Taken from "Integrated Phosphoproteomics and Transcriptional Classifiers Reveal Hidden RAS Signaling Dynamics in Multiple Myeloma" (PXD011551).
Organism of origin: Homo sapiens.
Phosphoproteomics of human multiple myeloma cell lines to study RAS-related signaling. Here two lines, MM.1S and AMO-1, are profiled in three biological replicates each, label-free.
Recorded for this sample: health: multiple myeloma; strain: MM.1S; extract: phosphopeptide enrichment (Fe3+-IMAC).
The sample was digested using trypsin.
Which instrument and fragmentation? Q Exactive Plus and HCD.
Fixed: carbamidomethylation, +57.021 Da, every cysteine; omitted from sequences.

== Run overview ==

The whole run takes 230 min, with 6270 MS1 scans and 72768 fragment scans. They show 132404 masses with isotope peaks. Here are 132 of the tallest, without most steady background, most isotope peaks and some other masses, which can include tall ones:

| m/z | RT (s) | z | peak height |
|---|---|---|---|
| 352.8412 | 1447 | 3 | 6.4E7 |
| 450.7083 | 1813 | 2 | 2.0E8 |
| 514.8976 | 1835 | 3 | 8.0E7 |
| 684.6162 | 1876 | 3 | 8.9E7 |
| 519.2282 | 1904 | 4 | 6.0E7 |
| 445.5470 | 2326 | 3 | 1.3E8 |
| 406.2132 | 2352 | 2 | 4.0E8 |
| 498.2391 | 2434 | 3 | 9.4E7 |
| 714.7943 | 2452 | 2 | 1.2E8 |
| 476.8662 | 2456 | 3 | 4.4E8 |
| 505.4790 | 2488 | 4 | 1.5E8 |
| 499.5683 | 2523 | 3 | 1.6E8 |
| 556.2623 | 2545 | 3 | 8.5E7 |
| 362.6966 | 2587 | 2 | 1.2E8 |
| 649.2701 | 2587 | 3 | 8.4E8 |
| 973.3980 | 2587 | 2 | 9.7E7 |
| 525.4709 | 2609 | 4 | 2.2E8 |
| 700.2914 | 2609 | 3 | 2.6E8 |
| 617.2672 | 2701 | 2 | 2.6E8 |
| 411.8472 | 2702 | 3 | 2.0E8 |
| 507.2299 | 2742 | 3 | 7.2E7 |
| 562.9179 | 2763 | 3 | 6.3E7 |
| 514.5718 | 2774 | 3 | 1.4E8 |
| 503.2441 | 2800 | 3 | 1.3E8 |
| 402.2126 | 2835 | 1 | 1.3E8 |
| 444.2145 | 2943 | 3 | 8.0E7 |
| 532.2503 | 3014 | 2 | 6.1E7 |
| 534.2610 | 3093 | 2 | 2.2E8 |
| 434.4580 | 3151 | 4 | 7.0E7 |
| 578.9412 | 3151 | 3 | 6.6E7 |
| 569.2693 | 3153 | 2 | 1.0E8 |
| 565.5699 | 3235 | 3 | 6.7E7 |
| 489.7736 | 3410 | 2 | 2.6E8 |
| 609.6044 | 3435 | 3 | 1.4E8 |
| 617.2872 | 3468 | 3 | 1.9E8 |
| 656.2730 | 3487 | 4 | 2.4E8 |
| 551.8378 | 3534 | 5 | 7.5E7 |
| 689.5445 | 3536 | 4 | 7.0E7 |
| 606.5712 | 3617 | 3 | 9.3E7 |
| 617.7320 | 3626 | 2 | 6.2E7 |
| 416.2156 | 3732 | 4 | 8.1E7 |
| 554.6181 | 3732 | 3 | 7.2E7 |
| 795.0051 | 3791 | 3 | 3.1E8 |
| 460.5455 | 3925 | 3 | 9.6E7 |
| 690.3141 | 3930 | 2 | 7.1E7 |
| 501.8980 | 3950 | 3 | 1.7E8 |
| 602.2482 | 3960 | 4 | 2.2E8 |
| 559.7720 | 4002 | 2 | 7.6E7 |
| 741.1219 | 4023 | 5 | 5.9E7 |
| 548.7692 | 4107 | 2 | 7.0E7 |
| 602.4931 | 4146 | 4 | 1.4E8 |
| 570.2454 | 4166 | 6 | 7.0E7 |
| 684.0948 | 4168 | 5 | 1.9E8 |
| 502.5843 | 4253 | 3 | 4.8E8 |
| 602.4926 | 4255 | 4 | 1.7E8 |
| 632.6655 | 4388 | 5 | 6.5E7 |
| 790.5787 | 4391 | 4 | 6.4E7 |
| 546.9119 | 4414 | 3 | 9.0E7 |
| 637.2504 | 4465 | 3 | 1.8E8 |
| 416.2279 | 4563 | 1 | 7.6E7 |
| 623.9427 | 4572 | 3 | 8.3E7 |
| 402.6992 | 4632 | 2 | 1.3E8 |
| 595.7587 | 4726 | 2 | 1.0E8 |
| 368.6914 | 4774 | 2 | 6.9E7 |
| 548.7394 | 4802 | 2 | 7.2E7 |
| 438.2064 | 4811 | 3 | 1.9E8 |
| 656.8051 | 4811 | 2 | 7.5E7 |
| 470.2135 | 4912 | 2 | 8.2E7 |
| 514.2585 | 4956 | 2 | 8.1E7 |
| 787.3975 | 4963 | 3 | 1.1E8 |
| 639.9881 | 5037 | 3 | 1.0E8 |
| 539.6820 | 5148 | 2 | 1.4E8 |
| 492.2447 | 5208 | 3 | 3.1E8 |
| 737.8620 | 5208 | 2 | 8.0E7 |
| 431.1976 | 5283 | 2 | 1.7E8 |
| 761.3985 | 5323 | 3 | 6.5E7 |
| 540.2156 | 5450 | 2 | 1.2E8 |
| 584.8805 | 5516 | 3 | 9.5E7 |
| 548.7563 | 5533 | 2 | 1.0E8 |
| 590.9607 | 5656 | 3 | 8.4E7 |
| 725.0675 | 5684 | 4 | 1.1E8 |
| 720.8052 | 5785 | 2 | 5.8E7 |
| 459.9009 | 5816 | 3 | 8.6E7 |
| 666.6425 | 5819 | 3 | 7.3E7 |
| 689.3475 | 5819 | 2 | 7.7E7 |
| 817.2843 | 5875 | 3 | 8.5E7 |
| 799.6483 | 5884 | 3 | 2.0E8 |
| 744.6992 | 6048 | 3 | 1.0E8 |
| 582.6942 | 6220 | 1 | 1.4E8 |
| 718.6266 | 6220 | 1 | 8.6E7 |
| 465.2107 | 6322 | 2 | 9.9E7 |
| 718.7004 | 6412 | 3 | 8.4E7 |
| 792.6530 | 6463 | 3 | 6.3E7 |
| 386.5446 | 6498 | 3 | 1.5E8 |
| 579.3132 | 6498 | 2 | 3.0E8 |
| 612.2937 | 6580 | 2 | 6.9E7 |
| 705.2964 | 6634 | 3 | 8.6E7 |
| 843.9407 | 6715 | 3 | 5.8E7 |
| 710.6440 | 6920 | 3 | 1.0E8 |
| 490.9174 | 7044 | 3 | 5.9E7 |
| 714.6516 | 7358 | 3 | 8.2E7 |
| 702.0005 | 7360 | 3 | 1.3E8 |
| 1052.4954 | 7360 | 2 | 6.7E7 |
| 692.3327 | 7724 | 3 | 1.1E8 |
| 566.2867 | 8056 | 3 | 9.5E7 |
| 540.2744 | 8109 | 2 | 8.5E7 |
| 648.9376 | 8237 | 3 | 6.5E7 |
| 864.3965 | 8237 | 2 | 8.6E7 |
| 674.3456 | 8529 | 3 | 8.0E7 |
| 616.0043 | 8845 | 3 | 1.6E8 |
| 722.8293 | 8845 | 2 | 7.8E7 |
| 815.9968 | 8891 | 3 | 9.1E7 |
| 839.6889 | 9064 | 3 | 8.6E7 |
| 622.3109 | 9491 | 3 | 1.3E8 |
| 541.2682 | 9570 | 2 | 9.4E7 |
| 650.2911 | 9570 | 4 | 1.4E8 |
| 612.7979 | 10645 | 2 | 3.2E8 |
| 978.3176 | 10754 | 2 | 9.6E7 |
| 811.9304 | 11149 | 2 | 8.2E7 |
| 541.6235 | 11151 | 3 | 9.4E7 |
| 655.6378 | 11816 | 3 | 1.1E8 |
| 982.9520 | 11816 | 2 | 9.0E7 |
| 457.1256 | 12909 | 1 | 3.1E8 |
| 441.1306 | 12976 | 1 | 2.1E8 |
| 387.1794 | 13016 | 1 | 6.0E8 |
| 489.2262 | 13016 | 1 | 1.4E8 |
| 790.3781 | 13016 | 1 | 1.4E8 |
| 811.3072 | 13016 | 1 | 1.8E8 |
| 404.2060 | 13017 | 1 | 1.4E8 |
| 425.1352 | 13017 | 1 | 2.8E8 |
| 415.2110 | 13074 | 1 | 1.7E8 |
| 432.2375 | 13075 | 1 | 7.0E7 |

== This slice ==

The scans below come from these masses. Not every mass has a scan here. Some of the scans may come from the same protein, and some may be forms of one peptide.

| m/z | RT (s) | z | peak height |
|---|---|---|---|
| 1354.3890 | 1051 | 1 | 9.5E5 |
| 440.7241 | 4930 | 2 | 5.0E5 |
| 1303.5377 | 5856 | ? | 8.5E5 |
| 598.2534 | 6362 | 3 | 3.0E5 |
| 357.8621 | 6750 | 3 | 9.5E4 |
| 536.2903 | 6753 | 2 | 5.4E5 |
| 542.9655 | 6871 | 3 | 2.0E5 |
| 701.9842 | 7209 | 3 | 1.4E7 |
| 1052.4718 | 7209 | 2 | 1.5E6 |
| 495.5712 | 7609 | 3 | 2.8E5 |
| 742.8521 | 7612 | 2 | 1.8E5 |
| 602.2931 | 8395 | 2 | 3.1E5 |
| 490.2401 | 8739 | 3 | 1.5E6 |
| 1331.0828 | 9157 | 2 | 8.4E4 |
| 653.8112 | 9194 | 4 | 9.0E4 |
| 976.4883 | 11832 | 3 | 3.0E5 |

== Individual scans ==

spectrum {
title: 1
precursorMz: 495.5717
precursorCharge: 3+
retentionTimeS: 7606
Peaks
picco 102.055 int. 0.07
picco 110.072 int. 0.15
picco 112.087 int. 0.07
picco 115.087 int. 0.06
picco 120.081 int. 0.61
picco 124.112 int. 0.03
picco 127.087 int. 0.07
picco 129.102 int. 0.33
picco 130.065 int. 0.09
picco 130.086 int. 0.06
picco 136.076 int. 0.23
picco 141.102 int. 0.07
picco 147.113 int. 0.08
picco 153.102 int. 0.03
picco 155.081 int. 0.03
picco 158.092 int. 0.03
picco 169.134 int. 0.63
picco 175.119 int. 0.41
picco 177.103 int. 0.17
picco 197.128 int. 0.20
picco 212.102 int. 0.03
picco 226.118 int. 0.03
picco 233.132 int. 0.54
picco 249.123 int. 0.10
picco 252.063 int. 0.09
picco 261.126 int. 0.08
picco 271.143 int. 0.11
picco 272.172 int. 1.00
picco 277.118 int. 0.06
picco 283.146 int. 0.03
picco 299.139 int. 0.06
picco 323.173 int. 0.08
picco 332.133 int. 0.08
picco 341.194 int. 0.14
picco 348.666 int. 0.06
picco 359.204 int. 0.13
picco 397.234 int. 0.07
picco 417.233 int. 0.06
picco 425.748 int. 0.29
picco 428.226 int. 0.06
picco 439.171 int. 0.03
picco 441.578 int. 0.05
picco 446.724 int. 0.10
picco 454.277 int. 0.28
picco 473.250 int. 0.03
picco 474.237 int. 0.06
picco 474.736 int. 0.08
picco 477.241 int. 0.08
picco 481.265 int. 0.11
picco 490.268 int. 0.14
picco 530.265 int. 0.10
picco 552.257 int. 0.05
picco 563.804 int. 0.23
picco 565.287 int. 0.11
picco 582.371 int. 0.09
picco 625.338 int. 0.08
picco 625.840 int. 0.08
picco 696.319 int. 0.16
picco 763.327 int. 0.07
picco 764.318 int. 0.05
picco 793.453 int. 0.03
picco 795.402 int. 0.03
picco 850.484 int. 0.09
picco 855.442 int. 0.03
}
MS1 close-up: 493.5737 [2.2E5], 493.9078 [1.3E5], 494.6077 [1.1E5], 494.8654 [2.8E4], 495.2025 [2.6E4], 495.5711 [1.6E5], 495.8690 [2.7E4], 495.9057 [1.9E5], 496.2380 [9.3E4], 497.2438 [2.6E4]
Identified fragments: y1 +R = 175.12, y2 +P = 272.17, y3 +S[+79.9663] = 439.17, y4 +L = 552.26, y8 2+ = 474.74, b2 +M[+15.9949]I = 261.13, y1-NH3 = 158.09, y3-H3PO4 = 341.19, y4-H3PO4 = 454.28, y5-H3PO4 = 582.37, y7-H3PO4 2+ = 397.23, y8-H3PO4 = 850.48, y8-H3PO4 2+ = 425.75, y9-H3PO4 2+ = 490.27, y10-H3PO4 2+ = 563.80, b2-CH4SO = 197.13, b5-CH4SO = 530.27, a2 = 233.13, prec-CH4SO 3+ = 474.24, GP-CO internal = 127.09, GP internal = 155.08, PN internal = 212.10, FE-CO internal = 249.12, FE internal = 277.12, imm. E = 102.06, imm. R-NH3 = 112.09, imm. F = 120.08
Sequences that fit: {"M[+15.9949]IFEGPNKLS[+79.9663]PR": "high"}
Protein: Pre-mRNA cleavage complex 2 protein Pcf11 (PCF11, O94913)

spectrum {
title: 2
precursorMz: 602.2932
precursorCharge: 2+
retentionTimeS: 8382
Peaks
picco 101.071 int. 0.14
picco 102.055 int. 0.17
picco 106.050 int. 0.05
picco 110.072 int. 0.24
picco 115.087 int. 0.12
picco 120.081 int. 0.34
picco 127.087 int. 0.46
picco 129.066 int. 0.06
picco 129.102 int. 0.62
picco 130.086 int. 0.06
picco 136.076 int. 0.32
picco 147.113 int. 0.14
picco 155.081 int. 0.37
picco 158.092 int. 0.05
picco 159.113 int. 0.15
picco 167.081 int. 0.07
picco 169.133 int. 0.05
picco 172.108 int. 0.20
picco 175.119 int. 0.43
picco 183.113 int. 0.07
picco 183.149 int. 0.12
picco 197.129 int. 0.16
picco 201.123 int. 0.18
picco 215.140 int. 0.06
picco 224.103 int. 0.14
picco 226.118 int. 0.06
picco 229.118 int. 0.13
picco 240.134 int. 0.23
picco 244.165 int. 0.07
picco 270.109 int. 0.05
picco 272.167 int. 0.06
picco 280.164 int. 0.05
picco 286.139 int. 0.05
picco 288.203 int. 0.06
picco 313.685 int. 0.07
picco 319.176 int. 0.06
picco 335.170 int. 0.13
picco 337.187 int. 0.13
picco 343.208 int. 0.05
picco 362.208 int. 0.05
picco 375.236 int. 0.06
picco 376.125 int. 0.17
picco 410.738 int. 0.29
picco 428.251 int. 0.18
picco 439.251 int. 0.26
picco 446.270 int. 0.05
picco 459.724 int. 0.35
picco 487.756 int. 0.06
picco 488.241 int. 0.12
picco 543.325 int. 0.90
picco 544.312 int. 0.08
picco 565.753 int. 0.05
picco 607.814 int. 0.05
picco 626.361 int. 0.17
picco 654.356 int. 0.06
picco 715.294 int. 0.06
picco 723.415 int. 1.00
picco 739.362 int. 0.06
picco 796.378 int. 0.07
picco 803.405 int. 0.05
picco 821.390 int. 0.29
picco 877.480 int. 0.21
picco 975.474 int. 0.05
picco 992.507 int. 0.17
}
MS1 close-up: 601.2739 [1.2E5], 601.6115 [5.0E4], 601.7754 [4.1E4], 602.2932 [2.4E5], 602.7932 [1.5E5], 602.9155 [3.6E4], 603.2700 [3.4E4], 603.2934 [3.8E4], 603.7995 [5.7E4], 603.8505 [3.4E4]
Identified fragments: y1 +R = 175.12, y2 +L = 288.20, y3 +S = 375.24, y4 +A = 446.27, y5 +P = 543.33, y5 2+ = 272.17, y7 +PT[+79.9663] = 821.39, y8 2+ +P = 459.72, y9 +G = 975.47, y9 2+ = 488.24, b2 +ID = 229.12, b3 +G = 286.14, y1-NH3 = 158.09, y6-H3PO4 = 626.36, y6-H3PO4 2+ = 313.69, y7-H3PO4 = 723.42, y7-H3PO4 2+ = 362.21, y8-H3PO4 2+ = 410.74, y9-H3PO4 = 877.48, y9-H3PO4 2+ = 439.25, y10-H3PO4 = 992.51, a2 = 201.12, GP-CO internal = 127.09, GP internal = 155.08, DGP internal = 270.11, PPT[+79.9663] internal = 376.13
Sequences that fit: {"IDGPPT[+79.9663]PASLR": "high"}
Protein: Pre-mRNA cleavage complex 2 protein Pcf11 (PCF11, O94913)

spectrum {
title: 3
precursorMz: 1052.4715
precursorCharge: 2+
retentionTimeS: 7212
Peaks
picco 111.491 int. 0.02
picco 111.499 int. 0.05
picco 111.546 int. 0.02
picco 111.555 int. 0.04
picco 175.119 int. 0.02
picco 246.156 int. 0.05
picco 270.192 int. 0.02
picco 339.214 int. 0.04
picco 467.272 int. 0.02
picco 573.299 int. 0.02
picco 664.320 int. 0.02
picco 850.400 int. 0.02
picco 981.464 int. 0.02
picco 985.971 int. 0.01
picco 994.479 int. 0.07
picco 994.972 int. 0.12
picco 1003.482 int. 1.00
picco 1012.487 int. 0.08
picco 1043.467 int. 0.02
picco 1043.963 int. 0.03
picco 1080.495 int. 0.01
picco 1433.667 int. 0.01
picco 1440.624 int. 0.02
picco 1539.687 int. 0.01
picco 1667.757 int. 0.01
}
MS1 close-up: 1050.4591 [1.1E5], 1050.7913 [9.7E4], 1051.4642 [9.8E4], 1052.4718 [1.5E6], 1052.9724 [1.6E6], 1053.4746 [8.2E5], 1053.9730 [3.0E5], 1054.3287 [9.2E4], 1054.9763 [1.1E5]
Identified fragments: y1 +R = 175.12, y2 +A = 246.16, y5 +PTE = 573.30, y7 +YN = 850.40, y9 +TE = 1080.50, y13 = 1440.62, y14 +V = 1539.69, y15 +Q = 1667.76, b2 +RI = 270.19, b5 +S[+79.9663]QV = 664.32, b3-H3PO4 = 339.21, b4-H3PO4 = 467.27, b13-H3PO4 = 1433.67, prec-H3PO4 2+ = 1003.48, prec-H2O 2+ = 1043.47, prec-NH3 2+ = 1043.96
Sequences that fit: {"RIS[+79.9663]QVSSGETEYNPTEAR": "high"}
Protein: Neurobeachin-like protein 2 (NBEAL2, Q6ZNJ1)

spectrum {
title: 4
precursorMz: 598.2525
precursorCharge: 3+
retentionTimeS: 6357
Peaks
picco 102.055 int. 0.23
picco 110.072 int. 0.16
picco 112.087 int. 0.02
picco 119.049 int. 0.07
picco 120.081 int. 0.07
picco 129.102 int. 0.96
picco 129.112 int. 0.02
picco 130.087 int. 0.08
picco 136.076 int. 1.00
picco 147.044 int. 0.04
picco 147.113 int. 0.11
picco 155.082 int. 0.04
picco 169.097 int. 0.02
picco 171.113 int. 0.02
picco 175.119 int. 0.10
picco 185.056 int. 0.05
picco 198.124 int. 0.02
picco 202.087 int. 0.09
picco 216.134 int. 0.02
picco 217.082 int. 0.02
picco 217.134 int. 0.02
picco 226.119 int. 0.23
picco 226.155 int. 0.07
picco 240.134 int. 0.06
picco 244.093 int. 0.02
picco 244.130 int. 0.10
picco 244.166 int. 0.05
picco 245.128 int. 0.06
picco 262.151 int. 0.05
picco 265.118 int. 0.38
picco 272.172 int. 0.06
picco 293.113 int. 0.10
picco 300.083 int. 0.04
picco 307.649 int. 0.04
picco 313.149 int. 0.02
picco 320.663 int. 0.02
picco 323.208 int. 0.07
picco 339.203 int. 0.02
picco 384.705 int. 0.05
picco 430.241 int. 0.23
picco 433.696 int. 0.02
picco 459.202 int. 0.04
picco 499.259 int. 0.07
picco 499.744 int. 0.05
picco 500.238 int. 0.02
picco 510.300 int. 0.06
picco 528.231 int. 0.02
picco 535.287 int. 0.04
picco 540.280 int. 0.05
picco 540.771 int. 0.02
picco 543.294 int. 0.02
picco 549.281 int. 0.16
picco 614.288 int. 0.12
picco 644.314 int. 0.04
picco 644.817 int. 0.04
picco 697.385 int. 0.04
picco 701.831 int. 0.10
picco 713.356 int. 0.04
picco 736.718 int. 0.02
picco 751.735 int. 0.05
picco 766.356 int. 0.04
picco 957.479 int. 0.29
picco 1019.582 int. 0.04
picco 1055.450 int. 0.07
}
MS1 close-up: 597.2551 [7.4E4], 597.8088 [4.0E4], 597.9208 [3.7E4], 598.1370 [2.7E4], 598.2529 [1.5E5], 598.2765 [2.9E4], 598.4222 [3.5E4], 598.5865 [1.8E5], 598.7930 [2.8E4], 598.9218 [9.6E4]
Identified fragments: y1 +R = 175.12, y2 +S = 262.15, y4 +PA = 430.24, y9 = 1055.45, y9 2+ = 528.23, b2 +YE = 293.11, y5-H3PO4 = 499.26, y6-H3PO4 = 614.29, y6-H3PO4 2+ = 307.65, y7-H3PO4 = 713.36, y9-H3PO4 = 957.48, y10-H3PO4 2+ = 543.29, y13-H3PO4 2+ = 701.83, y14-H3PO4 2+ = 766.36, a2 = 265.12, PA internal = 169.10, DK-CO internal = 216.13, PF-CO internal = 217.13, KP internal = 226.16, DK internal = 244.13, PF internal = 245.13, imm. E = 102.06, imm. R-NH3 = 112.09, imm. F = 120.08, imm. R = 129.11, imm. Y = 136.08
Sequences that fit: {"YEDSDKPFVDS[+79.9663]PASR": "high"}
Protein: Pre-mRNA cleavage complex 2 protein Pcf11 (PCF11, O94913)

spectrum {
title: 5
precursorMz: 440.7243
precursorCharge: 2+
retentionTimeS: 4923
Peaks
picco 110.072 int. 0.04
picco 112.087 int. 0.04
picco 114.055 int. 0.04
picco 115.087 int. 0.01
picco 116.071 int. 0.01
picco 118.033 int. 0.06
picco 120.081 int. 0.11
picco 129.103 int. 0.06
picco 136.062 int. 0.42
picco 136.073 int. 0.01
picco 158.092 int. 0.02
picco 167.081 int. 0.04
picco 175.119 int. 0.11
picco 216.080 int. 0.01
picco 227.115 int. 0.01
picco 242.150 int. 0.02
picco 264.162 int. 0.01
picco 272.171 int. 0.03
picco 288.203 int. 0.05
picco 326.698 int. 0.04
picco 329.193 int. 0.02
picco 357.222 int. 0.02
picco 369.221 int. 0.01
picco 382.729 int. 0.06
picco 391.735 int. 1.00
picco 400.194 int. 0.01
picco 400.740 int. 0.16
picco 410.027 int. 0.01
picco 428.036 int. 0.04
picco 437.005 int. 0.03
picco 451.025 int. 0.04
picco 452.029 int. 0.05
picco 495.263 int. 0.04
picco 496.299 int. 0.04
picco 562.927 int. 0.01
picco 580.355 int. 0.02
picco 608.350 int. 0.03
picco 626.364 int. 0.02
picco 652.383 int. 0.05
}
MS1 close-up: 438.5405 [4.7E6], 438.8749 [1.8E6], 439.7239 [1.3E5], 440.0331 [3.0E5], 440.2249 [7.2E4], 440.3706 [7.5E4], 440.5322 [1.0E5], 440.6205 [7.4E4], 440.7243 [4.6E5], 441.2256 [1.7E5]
Identified fragments: y1 +R = 175.12, y2 +L = 288.20, b1 +[+42.0106]-A = 114.06, y1-NH3 = 158.09, y3-H3PO4 = 357.22, b5-H3PO4 = 495.26, b6-H3PO4 = 608.35, a3 = 242.15, prec-H3PO4 2+ = 391.74, imm. R-NH3 = 112.09
Sequences that fit: {"[+42.0106]-AGVRS[+79.9663]LR": "high"}
Protein: Protein Mis18-alpha (MIS18A, Q9NYP9)

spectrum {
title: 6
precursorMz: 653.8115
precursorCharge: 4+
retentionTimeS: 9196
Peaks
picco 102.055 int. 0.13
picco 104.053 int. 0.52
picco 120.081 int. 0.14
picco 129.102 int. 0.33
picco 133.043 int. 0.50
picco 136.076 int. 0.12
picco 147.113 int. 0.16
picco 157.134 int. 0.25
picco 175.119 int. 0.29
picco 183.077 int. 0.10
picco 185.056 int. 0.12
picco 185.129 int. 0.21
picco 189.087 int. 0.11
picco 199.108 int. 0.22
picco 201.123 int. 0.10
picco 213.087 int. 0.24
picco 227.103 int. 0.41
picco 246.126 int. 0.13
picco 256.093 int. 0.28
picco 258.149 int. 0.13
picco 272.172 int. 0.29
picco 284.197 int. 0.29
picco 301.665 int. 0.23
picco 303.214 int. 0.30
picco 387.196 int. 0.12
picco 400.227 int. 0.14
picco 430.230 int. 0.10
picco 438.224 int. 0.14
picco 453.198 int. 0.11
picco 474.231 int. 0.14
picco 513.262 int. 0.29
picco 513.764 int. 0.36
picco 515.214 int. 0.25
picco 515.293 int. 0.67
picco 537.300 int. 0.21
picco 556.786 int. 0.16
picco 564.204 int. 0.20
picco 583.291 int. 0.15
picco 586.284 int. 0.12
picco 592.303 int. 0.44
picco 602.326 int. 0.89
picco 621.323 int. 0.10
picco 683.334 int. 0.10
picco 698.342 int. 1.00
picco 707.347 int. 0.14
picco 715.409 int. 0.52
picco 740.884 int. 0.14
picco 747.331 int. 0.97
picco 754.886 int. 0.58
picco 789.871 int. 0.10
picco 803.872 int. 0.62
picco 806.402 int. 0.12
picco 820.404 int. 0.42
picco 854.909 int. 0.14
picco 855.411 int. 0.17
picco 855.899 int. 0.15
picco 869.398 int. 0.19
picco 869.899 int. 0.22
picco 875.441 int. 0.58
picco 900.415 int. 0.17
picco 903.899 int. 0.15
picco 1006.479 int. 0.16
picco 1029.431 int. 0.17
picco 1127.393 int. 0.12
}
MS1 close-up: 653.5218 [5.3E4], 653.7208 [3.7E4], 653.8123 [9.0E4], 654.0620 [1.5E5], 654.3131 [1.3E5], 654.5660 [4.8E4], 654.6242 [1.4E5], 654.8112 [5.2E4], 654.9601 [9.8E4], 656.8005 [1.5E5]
Identified fragments: y1 +K = 147.11, y2 +R = 303.21, y4 +PD = 515.29, y4 2+ = 258.15, y5 +S = 602.33, y5 2+ = 301.67, y6 +L = 715.41, y7 +C = 875.44, y7 2+ = 438.22, y8 +M = 1006.48, b7 2+ = 430.23, b13 2+ = 747.33, b14 2+ +L = 803.87, b15 2+ +M = 869.40, y1-H2O = 129.10, y3-H2O = 400.23, b9-H3PO4 2+ = 513.26, b10-H3PO4 2+ = 556.79, b11-H3PO4 2+ = 592.30, b13-H3PO4 2+ = 698.34, b14-H3PO4 2+ = 754.89, b15-H3PO4 2+ = 820.40, b16-H3PO4 2+ = 900.42, LS internal = 201.12, PD internal = 213.09, imm. E = 102.06, imm. M = 104.05, imm. F = 120.08, imm. C(cam) = 133.04, b9-H3PO4 2+ iso1 = 513.76, b15 2+ iso1 = 869.90
Sequences that fit: {"REAFAQRPS[+79.9663]SAPDLMCLSPDRK": "medium", "REAFAQRPSS[+79.9663]APDLMCLSPDRK": "very low"}
The site of the modification is ambiguous.
Protein: M-phase inducer phosphatase 2 (CDC25B, P30305)

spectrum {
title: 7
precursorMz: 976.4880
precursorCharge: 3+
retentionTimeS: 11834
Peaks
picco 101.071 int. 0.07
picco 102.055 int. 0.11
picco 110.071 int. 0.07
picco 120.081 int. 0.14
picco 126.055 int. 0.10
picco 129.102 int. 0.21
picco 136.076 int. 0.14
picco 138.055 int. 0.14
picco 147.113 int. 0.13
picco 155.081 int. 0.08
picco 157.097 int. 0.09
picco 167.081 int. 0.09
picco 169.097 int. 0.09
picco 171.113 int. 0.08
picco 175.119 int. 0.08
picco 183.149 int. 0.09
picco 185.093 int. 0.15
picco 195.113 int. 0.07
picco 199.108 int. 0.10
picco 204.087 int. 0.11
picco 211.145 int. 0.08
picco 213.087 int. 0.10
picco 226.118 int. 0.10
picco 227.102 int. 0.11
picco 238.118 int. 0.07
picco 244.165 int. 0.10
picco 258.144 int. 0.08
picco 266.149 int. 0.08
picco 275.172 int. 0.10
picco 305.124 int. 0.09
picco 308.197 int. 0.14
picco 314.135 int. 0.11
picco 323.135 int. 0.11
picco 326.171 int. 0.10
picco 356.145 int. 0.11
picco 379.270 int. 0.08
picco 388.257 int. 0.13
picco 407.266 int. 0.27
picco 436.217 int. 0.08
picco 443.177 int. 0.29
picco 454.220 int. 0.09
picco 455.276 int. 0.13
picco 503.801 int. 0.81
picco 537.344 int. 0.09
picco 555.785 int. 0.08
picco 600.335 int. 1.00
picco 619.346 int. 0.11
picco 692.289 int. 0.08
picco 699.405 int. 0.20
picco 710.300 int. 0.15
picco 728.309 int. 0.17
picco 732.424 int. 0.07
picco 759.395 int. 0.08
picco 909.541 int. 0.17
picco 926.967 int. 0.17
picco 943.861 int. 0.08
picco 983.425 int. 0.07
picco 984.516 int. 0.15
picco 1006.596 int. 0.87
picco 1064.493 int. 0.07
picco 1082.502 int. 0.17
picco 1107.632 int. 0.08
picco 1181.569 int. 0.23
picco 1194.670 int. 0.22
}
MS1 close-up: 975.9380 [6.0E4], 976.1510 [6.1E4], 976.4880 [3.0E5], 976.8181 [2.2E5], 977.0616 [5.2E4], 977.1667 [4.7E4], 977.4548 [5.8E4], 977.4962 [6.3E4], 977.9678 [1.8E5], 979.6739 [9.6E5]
Identified fragments: y1 +K = 147.11, y2 +Q = 275.17, y3 +I = 388.26, y5 +PD = 600.34, y6 +V = 699.41, y8 +PI = 909.54, y8 2+ = 455.28, y9 +P = 1006.60, y9 2+ = 503.80, y10 +T = 1107.63, y11 +S = 1194.67, b2 +SP = 185.09, b3 +E = 314.14, b4 +E = 443.18, b7 +PST = 728.31, b10 +PGT = 983.43, b11 +V = 1082.50, b12 +V = 1181.57, y1-H2O = 129.10, y2-NH3 = 258.14, b2-H2O = 167.08, b7-H2O = 710.30, b11-H2O = 1064.49, a2 = 157.10, PG internal = 155.08, TP-CO internal = 171.11, PI-CO internal = 183.15, PP internal = 195.11, TP internal = 199.11, PI internal = 211.15, PD internal = 213.09, PE internal = 227.10, PPI internal = 308.20, PDI internal = 326.17, PEE internal = 356.15, PPIV internal = 407.27, PPIVPD internal = 619.35, imm. Q = 101.07, imm. E = 102.06
Sequences that fit: {"SPEEPSTPGTVVSS[+79.9663]PSISTPPIVPDIQK isolated at M+1": "medium", "SPEEPSTPGTVVSSPS[+79.9663]ISTPPIVPDIQK isolated at M+1": "very low", "SPEEPSTPGTVVS[+79.9663]SPSISTPPIVPDIQK isolated at M+1": "very low"}
The site of the modification is ambiguous.
Protein: Pre-mRNA cleavage complex 2 protein Pcf11 (PCF11, O94913)

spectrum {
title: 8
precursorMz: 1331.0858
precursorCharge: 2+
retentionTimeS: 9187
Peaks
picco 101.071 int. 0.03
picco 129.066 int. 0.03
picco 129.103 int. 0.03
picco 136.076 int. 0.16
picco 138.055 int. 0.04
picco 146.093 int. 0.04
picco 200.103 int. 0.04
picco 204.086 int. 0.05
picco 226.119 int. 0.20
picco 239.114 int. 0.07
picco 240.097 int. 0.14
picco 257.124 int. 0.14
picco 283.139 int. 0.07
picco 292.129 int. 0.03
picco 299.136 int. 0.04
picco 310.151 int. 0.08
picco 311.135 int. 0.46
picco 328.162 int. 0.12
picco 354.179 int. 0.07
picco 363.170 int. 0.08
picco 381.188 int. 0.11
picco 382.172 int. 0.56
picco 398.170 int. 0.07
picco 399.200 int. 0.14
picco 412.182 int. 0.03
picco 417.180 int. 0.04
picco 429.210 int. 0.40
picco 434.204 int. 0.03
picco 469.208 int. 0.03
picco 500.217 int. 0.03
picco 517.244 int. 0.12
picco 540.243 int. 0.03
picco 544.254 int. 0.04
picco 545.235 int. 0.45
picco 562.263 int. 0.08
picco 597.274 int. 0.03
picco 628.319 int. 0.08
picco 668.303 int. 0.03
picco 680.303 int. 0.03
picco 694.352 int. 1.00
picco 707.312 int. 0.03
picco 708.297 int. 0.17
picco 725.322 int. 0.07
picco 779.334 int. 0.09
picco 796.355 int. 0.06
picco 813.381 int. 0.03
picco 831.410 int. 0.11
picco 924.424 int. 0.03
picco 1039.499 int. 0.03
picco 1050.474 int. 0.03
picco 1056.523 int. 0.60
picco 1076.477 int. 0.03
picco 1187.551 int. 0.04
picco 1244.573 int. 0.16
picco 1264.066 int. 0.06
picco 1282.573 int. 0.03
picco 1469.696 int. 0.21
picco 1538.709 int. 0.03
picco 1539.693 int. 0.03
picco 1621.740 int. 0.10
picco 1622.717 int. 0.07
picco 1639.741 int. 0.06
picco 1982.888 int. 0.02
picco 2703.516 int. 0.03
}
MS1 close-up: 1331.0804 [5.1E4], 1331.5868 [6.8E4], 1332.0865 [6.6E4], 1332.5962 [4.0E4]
Identified fragments: y4 = 429.21, y7 +PPA = 694.35, y8 +H = 831.41, y10 +PQ = 1056.52, y11 +M = 1187.55, y12 +G = 1244.57, y14 +PQ = 1469.70, b2 +QQ = 257.12, b3 +A = 328.16, b4 +A = 399.20, b5 +Y = 562.26, b6 +Y = 725.32, b7 +A = 796.36, b8 +Q = 924.42, y1-H2O = 129.07, y4-NH3 = 412.18, y10-NH3 = 1039.50, y15-H3PO4 = 1538.71, b2-H2O = 239.11, b2-NH3 = 240.10, b3-H2O = 310.15, b3-NH3 = 311.14, b4-H2O = 381.19, b4-NH3 = 382.17, b5-H2O = 544.25, b5-NH3 = 545.24, b6-H2O = 707.31, b6-NH3 = 708.30, b7-NH3 = 779.33, a1 = 101.07, QA internal = 200.10, PQ internal = 226.12, PQG internal = 283.14, APQG internal = 354.18, AYY internal = 398.17, QAAY internal = 434.20, AAYY internal = 469.21, PQHPPA internal = 628.32, imm. Y = 136.08
Sequences that fit: {"QQAAYYAQTS[+79.9663]PQGMPQHPPAPQGQ": "medium", "QQAAYYAQT[+79.9663]SPQGMPQHPPAPQGQ": "very low"}
The site of the modification is ambiguous.
Protein: Far upstream element-binding protein 1 (FUBP1, Q96AE4)

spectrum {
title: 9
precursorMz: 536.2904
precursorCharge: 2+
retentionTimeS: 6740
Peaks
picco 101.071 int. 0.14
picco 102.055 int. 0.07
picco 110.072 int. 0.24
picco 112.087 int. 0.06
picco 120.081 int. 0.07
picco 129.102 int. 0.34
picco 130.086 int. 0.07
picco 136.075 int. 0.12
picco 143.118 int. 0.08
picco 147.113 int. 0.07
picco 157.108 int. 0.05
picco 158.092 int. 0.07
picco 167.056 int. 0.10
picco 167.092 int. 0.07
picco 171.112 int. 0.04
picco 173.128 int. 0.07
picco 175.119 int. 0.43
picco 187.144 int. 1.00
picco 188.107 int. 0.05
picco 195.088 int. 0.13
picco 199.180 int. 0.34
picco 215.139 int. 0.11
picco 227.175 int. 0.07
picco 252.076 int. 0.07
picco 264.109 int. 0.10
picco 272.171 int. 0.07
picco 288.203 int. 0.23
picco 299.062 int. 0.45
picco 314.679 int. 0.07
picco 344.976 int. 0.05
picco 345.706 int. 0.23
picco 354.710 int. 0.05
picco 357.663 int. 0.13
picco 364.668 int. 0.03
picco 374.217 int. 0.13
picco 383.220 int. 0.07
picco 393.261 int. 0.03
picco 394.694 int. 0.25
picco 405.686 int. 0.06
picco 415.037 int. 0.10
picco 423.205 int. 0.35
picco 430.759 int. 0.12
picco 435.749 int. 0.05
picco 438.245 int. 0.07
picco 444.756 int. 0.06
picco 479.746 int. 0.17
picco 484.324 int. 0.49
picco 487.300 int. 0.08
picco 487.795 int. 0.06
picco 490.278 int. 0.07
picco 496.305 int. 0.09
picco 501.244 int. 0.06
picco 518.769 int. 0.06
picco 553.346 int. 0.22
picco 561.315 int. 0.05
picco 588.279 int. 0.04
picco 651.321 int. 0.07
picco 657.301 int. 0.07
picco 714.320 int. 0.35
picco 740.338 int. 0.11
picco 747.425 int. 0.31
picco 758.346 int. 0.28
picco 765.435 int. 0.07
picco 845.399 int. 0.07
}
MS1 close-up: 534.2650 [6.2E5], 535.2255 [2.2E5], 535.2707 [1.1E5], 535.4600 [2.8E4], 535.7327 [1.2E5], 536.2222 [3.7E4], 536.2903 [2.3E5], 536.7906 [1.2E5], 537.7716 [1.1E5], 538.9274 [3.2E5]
Identified fragments: y1 +R = 175.12, y2 +L = 288.20, y4 +PV = 484.32, y5 +S[+79.9663] = 651.32, y6 2+ +H = 394.69, y7 +G = 845.40, y7 2+ = 423.21, y8 2+ +L = 479.75, b2 +LL = 227.18, y1-H2O = 157.11, y1-NH3 = 158.09, y5-H3PO4 = 553.35, y6-H3PO4 2+ = 345.71, y7-H3PO4 = 747.43, y7-H3PO4 2+ = 374.22, y8-H3PO4 2+ = 430.76, b5-H3PO4 = 490.28, a2 = 199.18, prec-H3PO4 2+ = 487.30, LG-CO internal = 143.12, GH-CO internal = 167.09, LG internal = 171.11, GH internal = 195.09, imm. H = 110.07, imm. R-NH3 = 112.09
Sequences that fit: {"LLGHS[+79.9663]PVLR": "high"}
Protein: M-phase inducer phosphatase 2 (CDC25B, P30305)

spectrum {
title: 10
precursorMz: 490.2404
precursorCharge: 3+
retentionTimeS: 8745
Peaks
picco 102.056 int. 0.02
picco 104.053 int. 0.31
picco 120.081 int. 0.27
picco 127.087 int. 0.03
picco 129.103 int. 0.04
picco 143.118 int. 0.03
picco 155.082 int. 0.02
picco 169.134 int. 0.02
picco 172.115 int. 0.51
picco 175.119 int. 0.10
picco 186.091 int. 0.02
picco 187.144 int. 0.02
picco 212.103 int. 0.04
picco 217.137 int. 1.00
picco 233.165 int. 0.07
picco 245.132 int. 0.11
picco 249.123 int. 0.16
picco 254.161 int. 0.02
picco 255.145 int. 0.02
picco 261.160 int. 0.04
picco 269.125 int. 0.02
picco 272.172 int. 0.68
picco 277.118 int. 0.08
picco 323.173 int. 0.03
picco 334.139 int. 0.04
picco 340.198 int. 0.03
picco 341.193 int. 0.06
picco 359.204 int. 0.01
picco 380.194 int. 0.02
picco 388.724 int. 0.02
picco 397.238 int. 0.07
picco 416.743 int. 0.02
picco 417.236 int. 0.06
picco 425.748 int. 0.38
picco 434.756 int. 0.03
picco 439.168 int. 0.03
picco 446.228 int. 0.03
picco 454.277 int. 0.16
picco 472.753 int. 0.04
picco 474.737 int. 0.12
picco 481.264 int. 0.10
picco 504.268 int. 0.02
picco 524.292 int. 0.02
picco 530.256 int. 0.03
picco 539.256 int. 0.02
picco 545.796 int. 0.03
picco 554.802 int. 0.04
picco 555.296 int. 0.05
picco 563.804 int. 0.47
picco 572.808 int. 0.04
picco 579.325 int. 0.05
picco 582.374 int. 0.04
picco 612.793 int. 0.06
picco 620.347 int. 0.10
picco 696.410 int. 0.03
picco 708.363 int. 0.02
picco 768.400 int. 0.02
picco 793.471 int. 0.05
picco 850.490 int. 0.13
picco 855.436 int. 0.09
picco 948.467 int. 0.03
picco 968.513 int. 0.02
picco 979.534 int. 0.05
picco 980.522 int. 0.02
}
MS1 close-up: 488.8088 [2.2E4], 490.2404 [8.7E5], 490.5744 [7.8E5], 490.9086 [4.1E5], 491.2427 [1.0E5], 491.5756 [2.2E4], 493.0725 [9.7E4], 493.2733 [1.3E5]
Relative to scan 1, the neutral mass is about 15.99 Da lighter. The peaks in common include that scan's y1, y2, y3 and y8 2+. Shifted by that mass: scan 1's b2 to 245.13.
Identified fragments: y1 +R = 175.12, y2 +P = 272.17, y3 +S[+79.9663] = 439.17, y7 2+ = 446.23, y8 +G = 948.47, y8 2+ = 474.74, y9 2+ +E = 539.26, y10 2+ +F = 612.79, b2 +MI = 245.13, y2-H2O = 254.16, y2-NH3 = 255.15, y3-H3PO4 = 341.19, y4-H3PO4 = 454.28, y5-H3PO4 = 582.37, y6-H3PO4 = 696.41, y7-H3PO4 = 793.47, y7-H3PO4 2+ = 397.24, y8-H3PO4 = 850.49, y8-H3PO4 2+ = 425.75, y9-H3PO4 = 979.53, y9-H2O 2+ = 530.26, y10-H3PO4 2+ = 563.80, y11-H3PO4 2+ = 620.35, a2 = 217.14, GP-CO internal = 127.09, GP internal = 155.08, PN internal = 212.10, IF-CO internal = 233.17, FE-CO internal = 249.12, IF internal = 261.16, GPN internal = 269.13, FE internal = 277.12, FEG internal = 334.14, PNK internal = 340.20, imm. E = 102.06, imm. M = 104.05, imm. F = 120.08
Sequences that fit: {"MIFEGPNKLS[+79.9663]PR": "high"}
Protein: Pre-mRNA cleavage complex 2 protein Pcf11 (PCF11, O94913)

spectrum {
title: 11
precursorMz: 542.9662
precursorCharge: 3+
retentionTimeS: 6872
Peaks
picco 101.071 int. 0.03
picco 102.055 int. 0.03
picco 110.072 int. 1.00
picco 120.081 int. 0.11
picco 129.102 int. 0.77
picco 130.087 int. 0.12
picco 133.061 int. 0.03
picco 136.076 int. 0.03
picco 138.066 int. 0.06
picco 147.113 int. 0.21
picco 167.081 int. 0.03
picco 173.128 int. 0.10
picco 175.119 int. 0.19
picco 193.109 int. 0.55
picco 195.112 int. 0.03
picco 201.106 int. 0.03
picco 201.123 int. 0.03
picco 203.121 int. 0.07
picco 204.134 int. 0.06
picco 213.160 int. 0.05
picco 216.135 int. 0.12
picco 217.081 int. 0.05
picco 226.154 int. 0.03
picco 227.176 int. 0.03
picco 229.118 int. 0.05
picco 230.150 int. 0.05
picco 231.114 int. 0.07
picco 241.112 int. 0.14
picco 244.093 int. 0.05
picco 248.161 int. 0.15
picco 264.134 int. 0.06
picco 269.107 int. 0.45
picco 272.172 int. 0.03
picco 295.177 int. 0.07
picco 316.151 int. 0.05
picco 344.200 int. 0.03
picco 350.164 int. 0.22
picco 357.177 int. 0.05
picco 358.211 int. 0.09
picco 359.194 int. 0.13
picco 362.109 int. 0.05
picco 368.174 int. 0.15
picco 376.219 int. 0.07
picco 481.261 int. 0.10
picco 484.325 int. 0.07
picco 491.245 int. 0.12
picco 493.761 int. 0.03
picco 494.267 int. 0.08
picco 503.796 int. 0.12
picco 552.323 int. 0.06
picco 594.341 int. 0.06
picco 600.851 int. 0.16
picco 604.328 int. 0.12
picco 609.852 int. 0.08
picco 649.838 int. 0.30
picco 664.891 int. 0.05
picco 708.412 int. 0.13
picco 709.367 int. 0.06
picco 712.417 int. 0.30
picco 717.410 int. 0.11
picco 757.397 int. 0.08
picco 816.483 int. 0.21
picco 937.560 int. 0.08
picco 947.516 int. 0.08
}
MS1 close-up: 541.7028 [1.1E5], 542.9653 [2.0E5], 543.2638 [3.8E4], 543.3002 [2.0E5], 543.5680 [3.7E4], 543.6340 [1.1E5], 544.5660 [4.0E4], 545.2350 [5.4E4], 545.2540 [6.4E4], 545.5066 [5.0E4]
Identified fragments: y1 +R = 175.12, y4 +PVI = 484.33, y6 +PM = 712.42, y8 +PK = 937.56, y11 2+ +PPS[+79.9663] = 649.84, y13 2+ +SK = 757.40, b2 +IS = 201.12, y9-H3PO4 2+ = 503.80, y10-H3PO4 2+ = 552.32, y11-H3PO4 2+ = 600.85, y12-H3PO4 2+ = 664.89, y13-H3PO4 2+ = 708.41, a2 = 173.13, PPS[+79.9663] internal = 362.11
Sequences that fit: {"ISKPPS[+79.9663]PKPMPVIR": "high"}
Protein: Tuftelin (TUFT1, Q9NNX1)

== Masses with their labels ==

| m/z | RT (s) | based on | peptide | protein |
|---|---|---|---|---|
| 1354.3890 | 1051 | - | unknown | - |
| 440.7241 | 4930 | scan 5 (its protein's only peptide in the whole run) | [+42.0106]-AGVRS[+79.9663]LR | MIS18A (rests on one peptide) |
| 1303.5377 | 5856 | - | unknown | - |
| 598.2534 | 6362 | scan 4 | YEDSDKPFVDS[+79.9663]PASR | PCF11 |
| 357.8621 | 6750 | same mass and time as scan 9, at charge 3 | LLGHS[+79.9663]PVLR | CDC25B |
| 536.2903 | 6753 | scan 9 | LLGHS[+79.9663]PVLR | CDC25B |
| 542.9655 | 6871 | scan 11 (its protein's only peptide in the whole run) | ISKPPS[+79.9663]PKPMPVIR | TUFT1 (rests on one peptide) |
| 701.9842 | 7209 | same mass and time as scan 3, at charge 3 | RIS[+79.9663]QVSSGETEYNPTEAR | NBEAL2 |
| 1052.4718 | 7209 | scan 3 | RIS[+79.9663]QVSSGETEYNPTEAR | NBEAL2 |
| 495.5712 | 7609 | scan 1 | M[+15.9949]IFEGPNKLS[+79.9663]PR | PCF11 |
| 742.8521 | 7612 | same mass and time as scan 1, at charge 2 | M[+15.9949]IFEGPNKLS[+79.9663]PR | PCF11 |
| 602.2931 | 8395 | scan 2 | IDGPPT[+79.9663]PASLR | PCF11 |
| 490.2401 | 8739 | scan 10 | MIFEGPNKLS[+79.9663]PR | PCF11 |
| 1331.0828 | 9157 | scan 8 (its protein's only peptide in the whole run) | QQAAYYAQTS[+79.9663]PQGMPQHPPAPQGQ (site uncertain) | FUBP1 (rests on one peptide) |
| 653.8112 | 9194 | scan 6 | REAFAQRPS[+79.9663]SAPDLMCLSPDRK (site uncertain) | CDC25B |
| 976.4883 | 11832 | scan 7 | SPEEPSTPGTVVSS[+79.9663]PSISTPPIVPDIQK isolated at M+1 (site uncertain) | PCF11 |

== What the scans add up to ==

- Scans 1, 2, 4, 7 and 10: 4 peptides of Pre-mRNA cleavage complex 2 protein Pcf11 (PCF11, O94913). These scans cover residues 169-196, 718-732 and 768-790 of its 1555 residues.
- Scans 6 and 9: 2 peptides of M-phase inducer phosphatase 2 (CDC25B, P30305). These scans cover residues 156-164 and 221-242 of its 580 residues.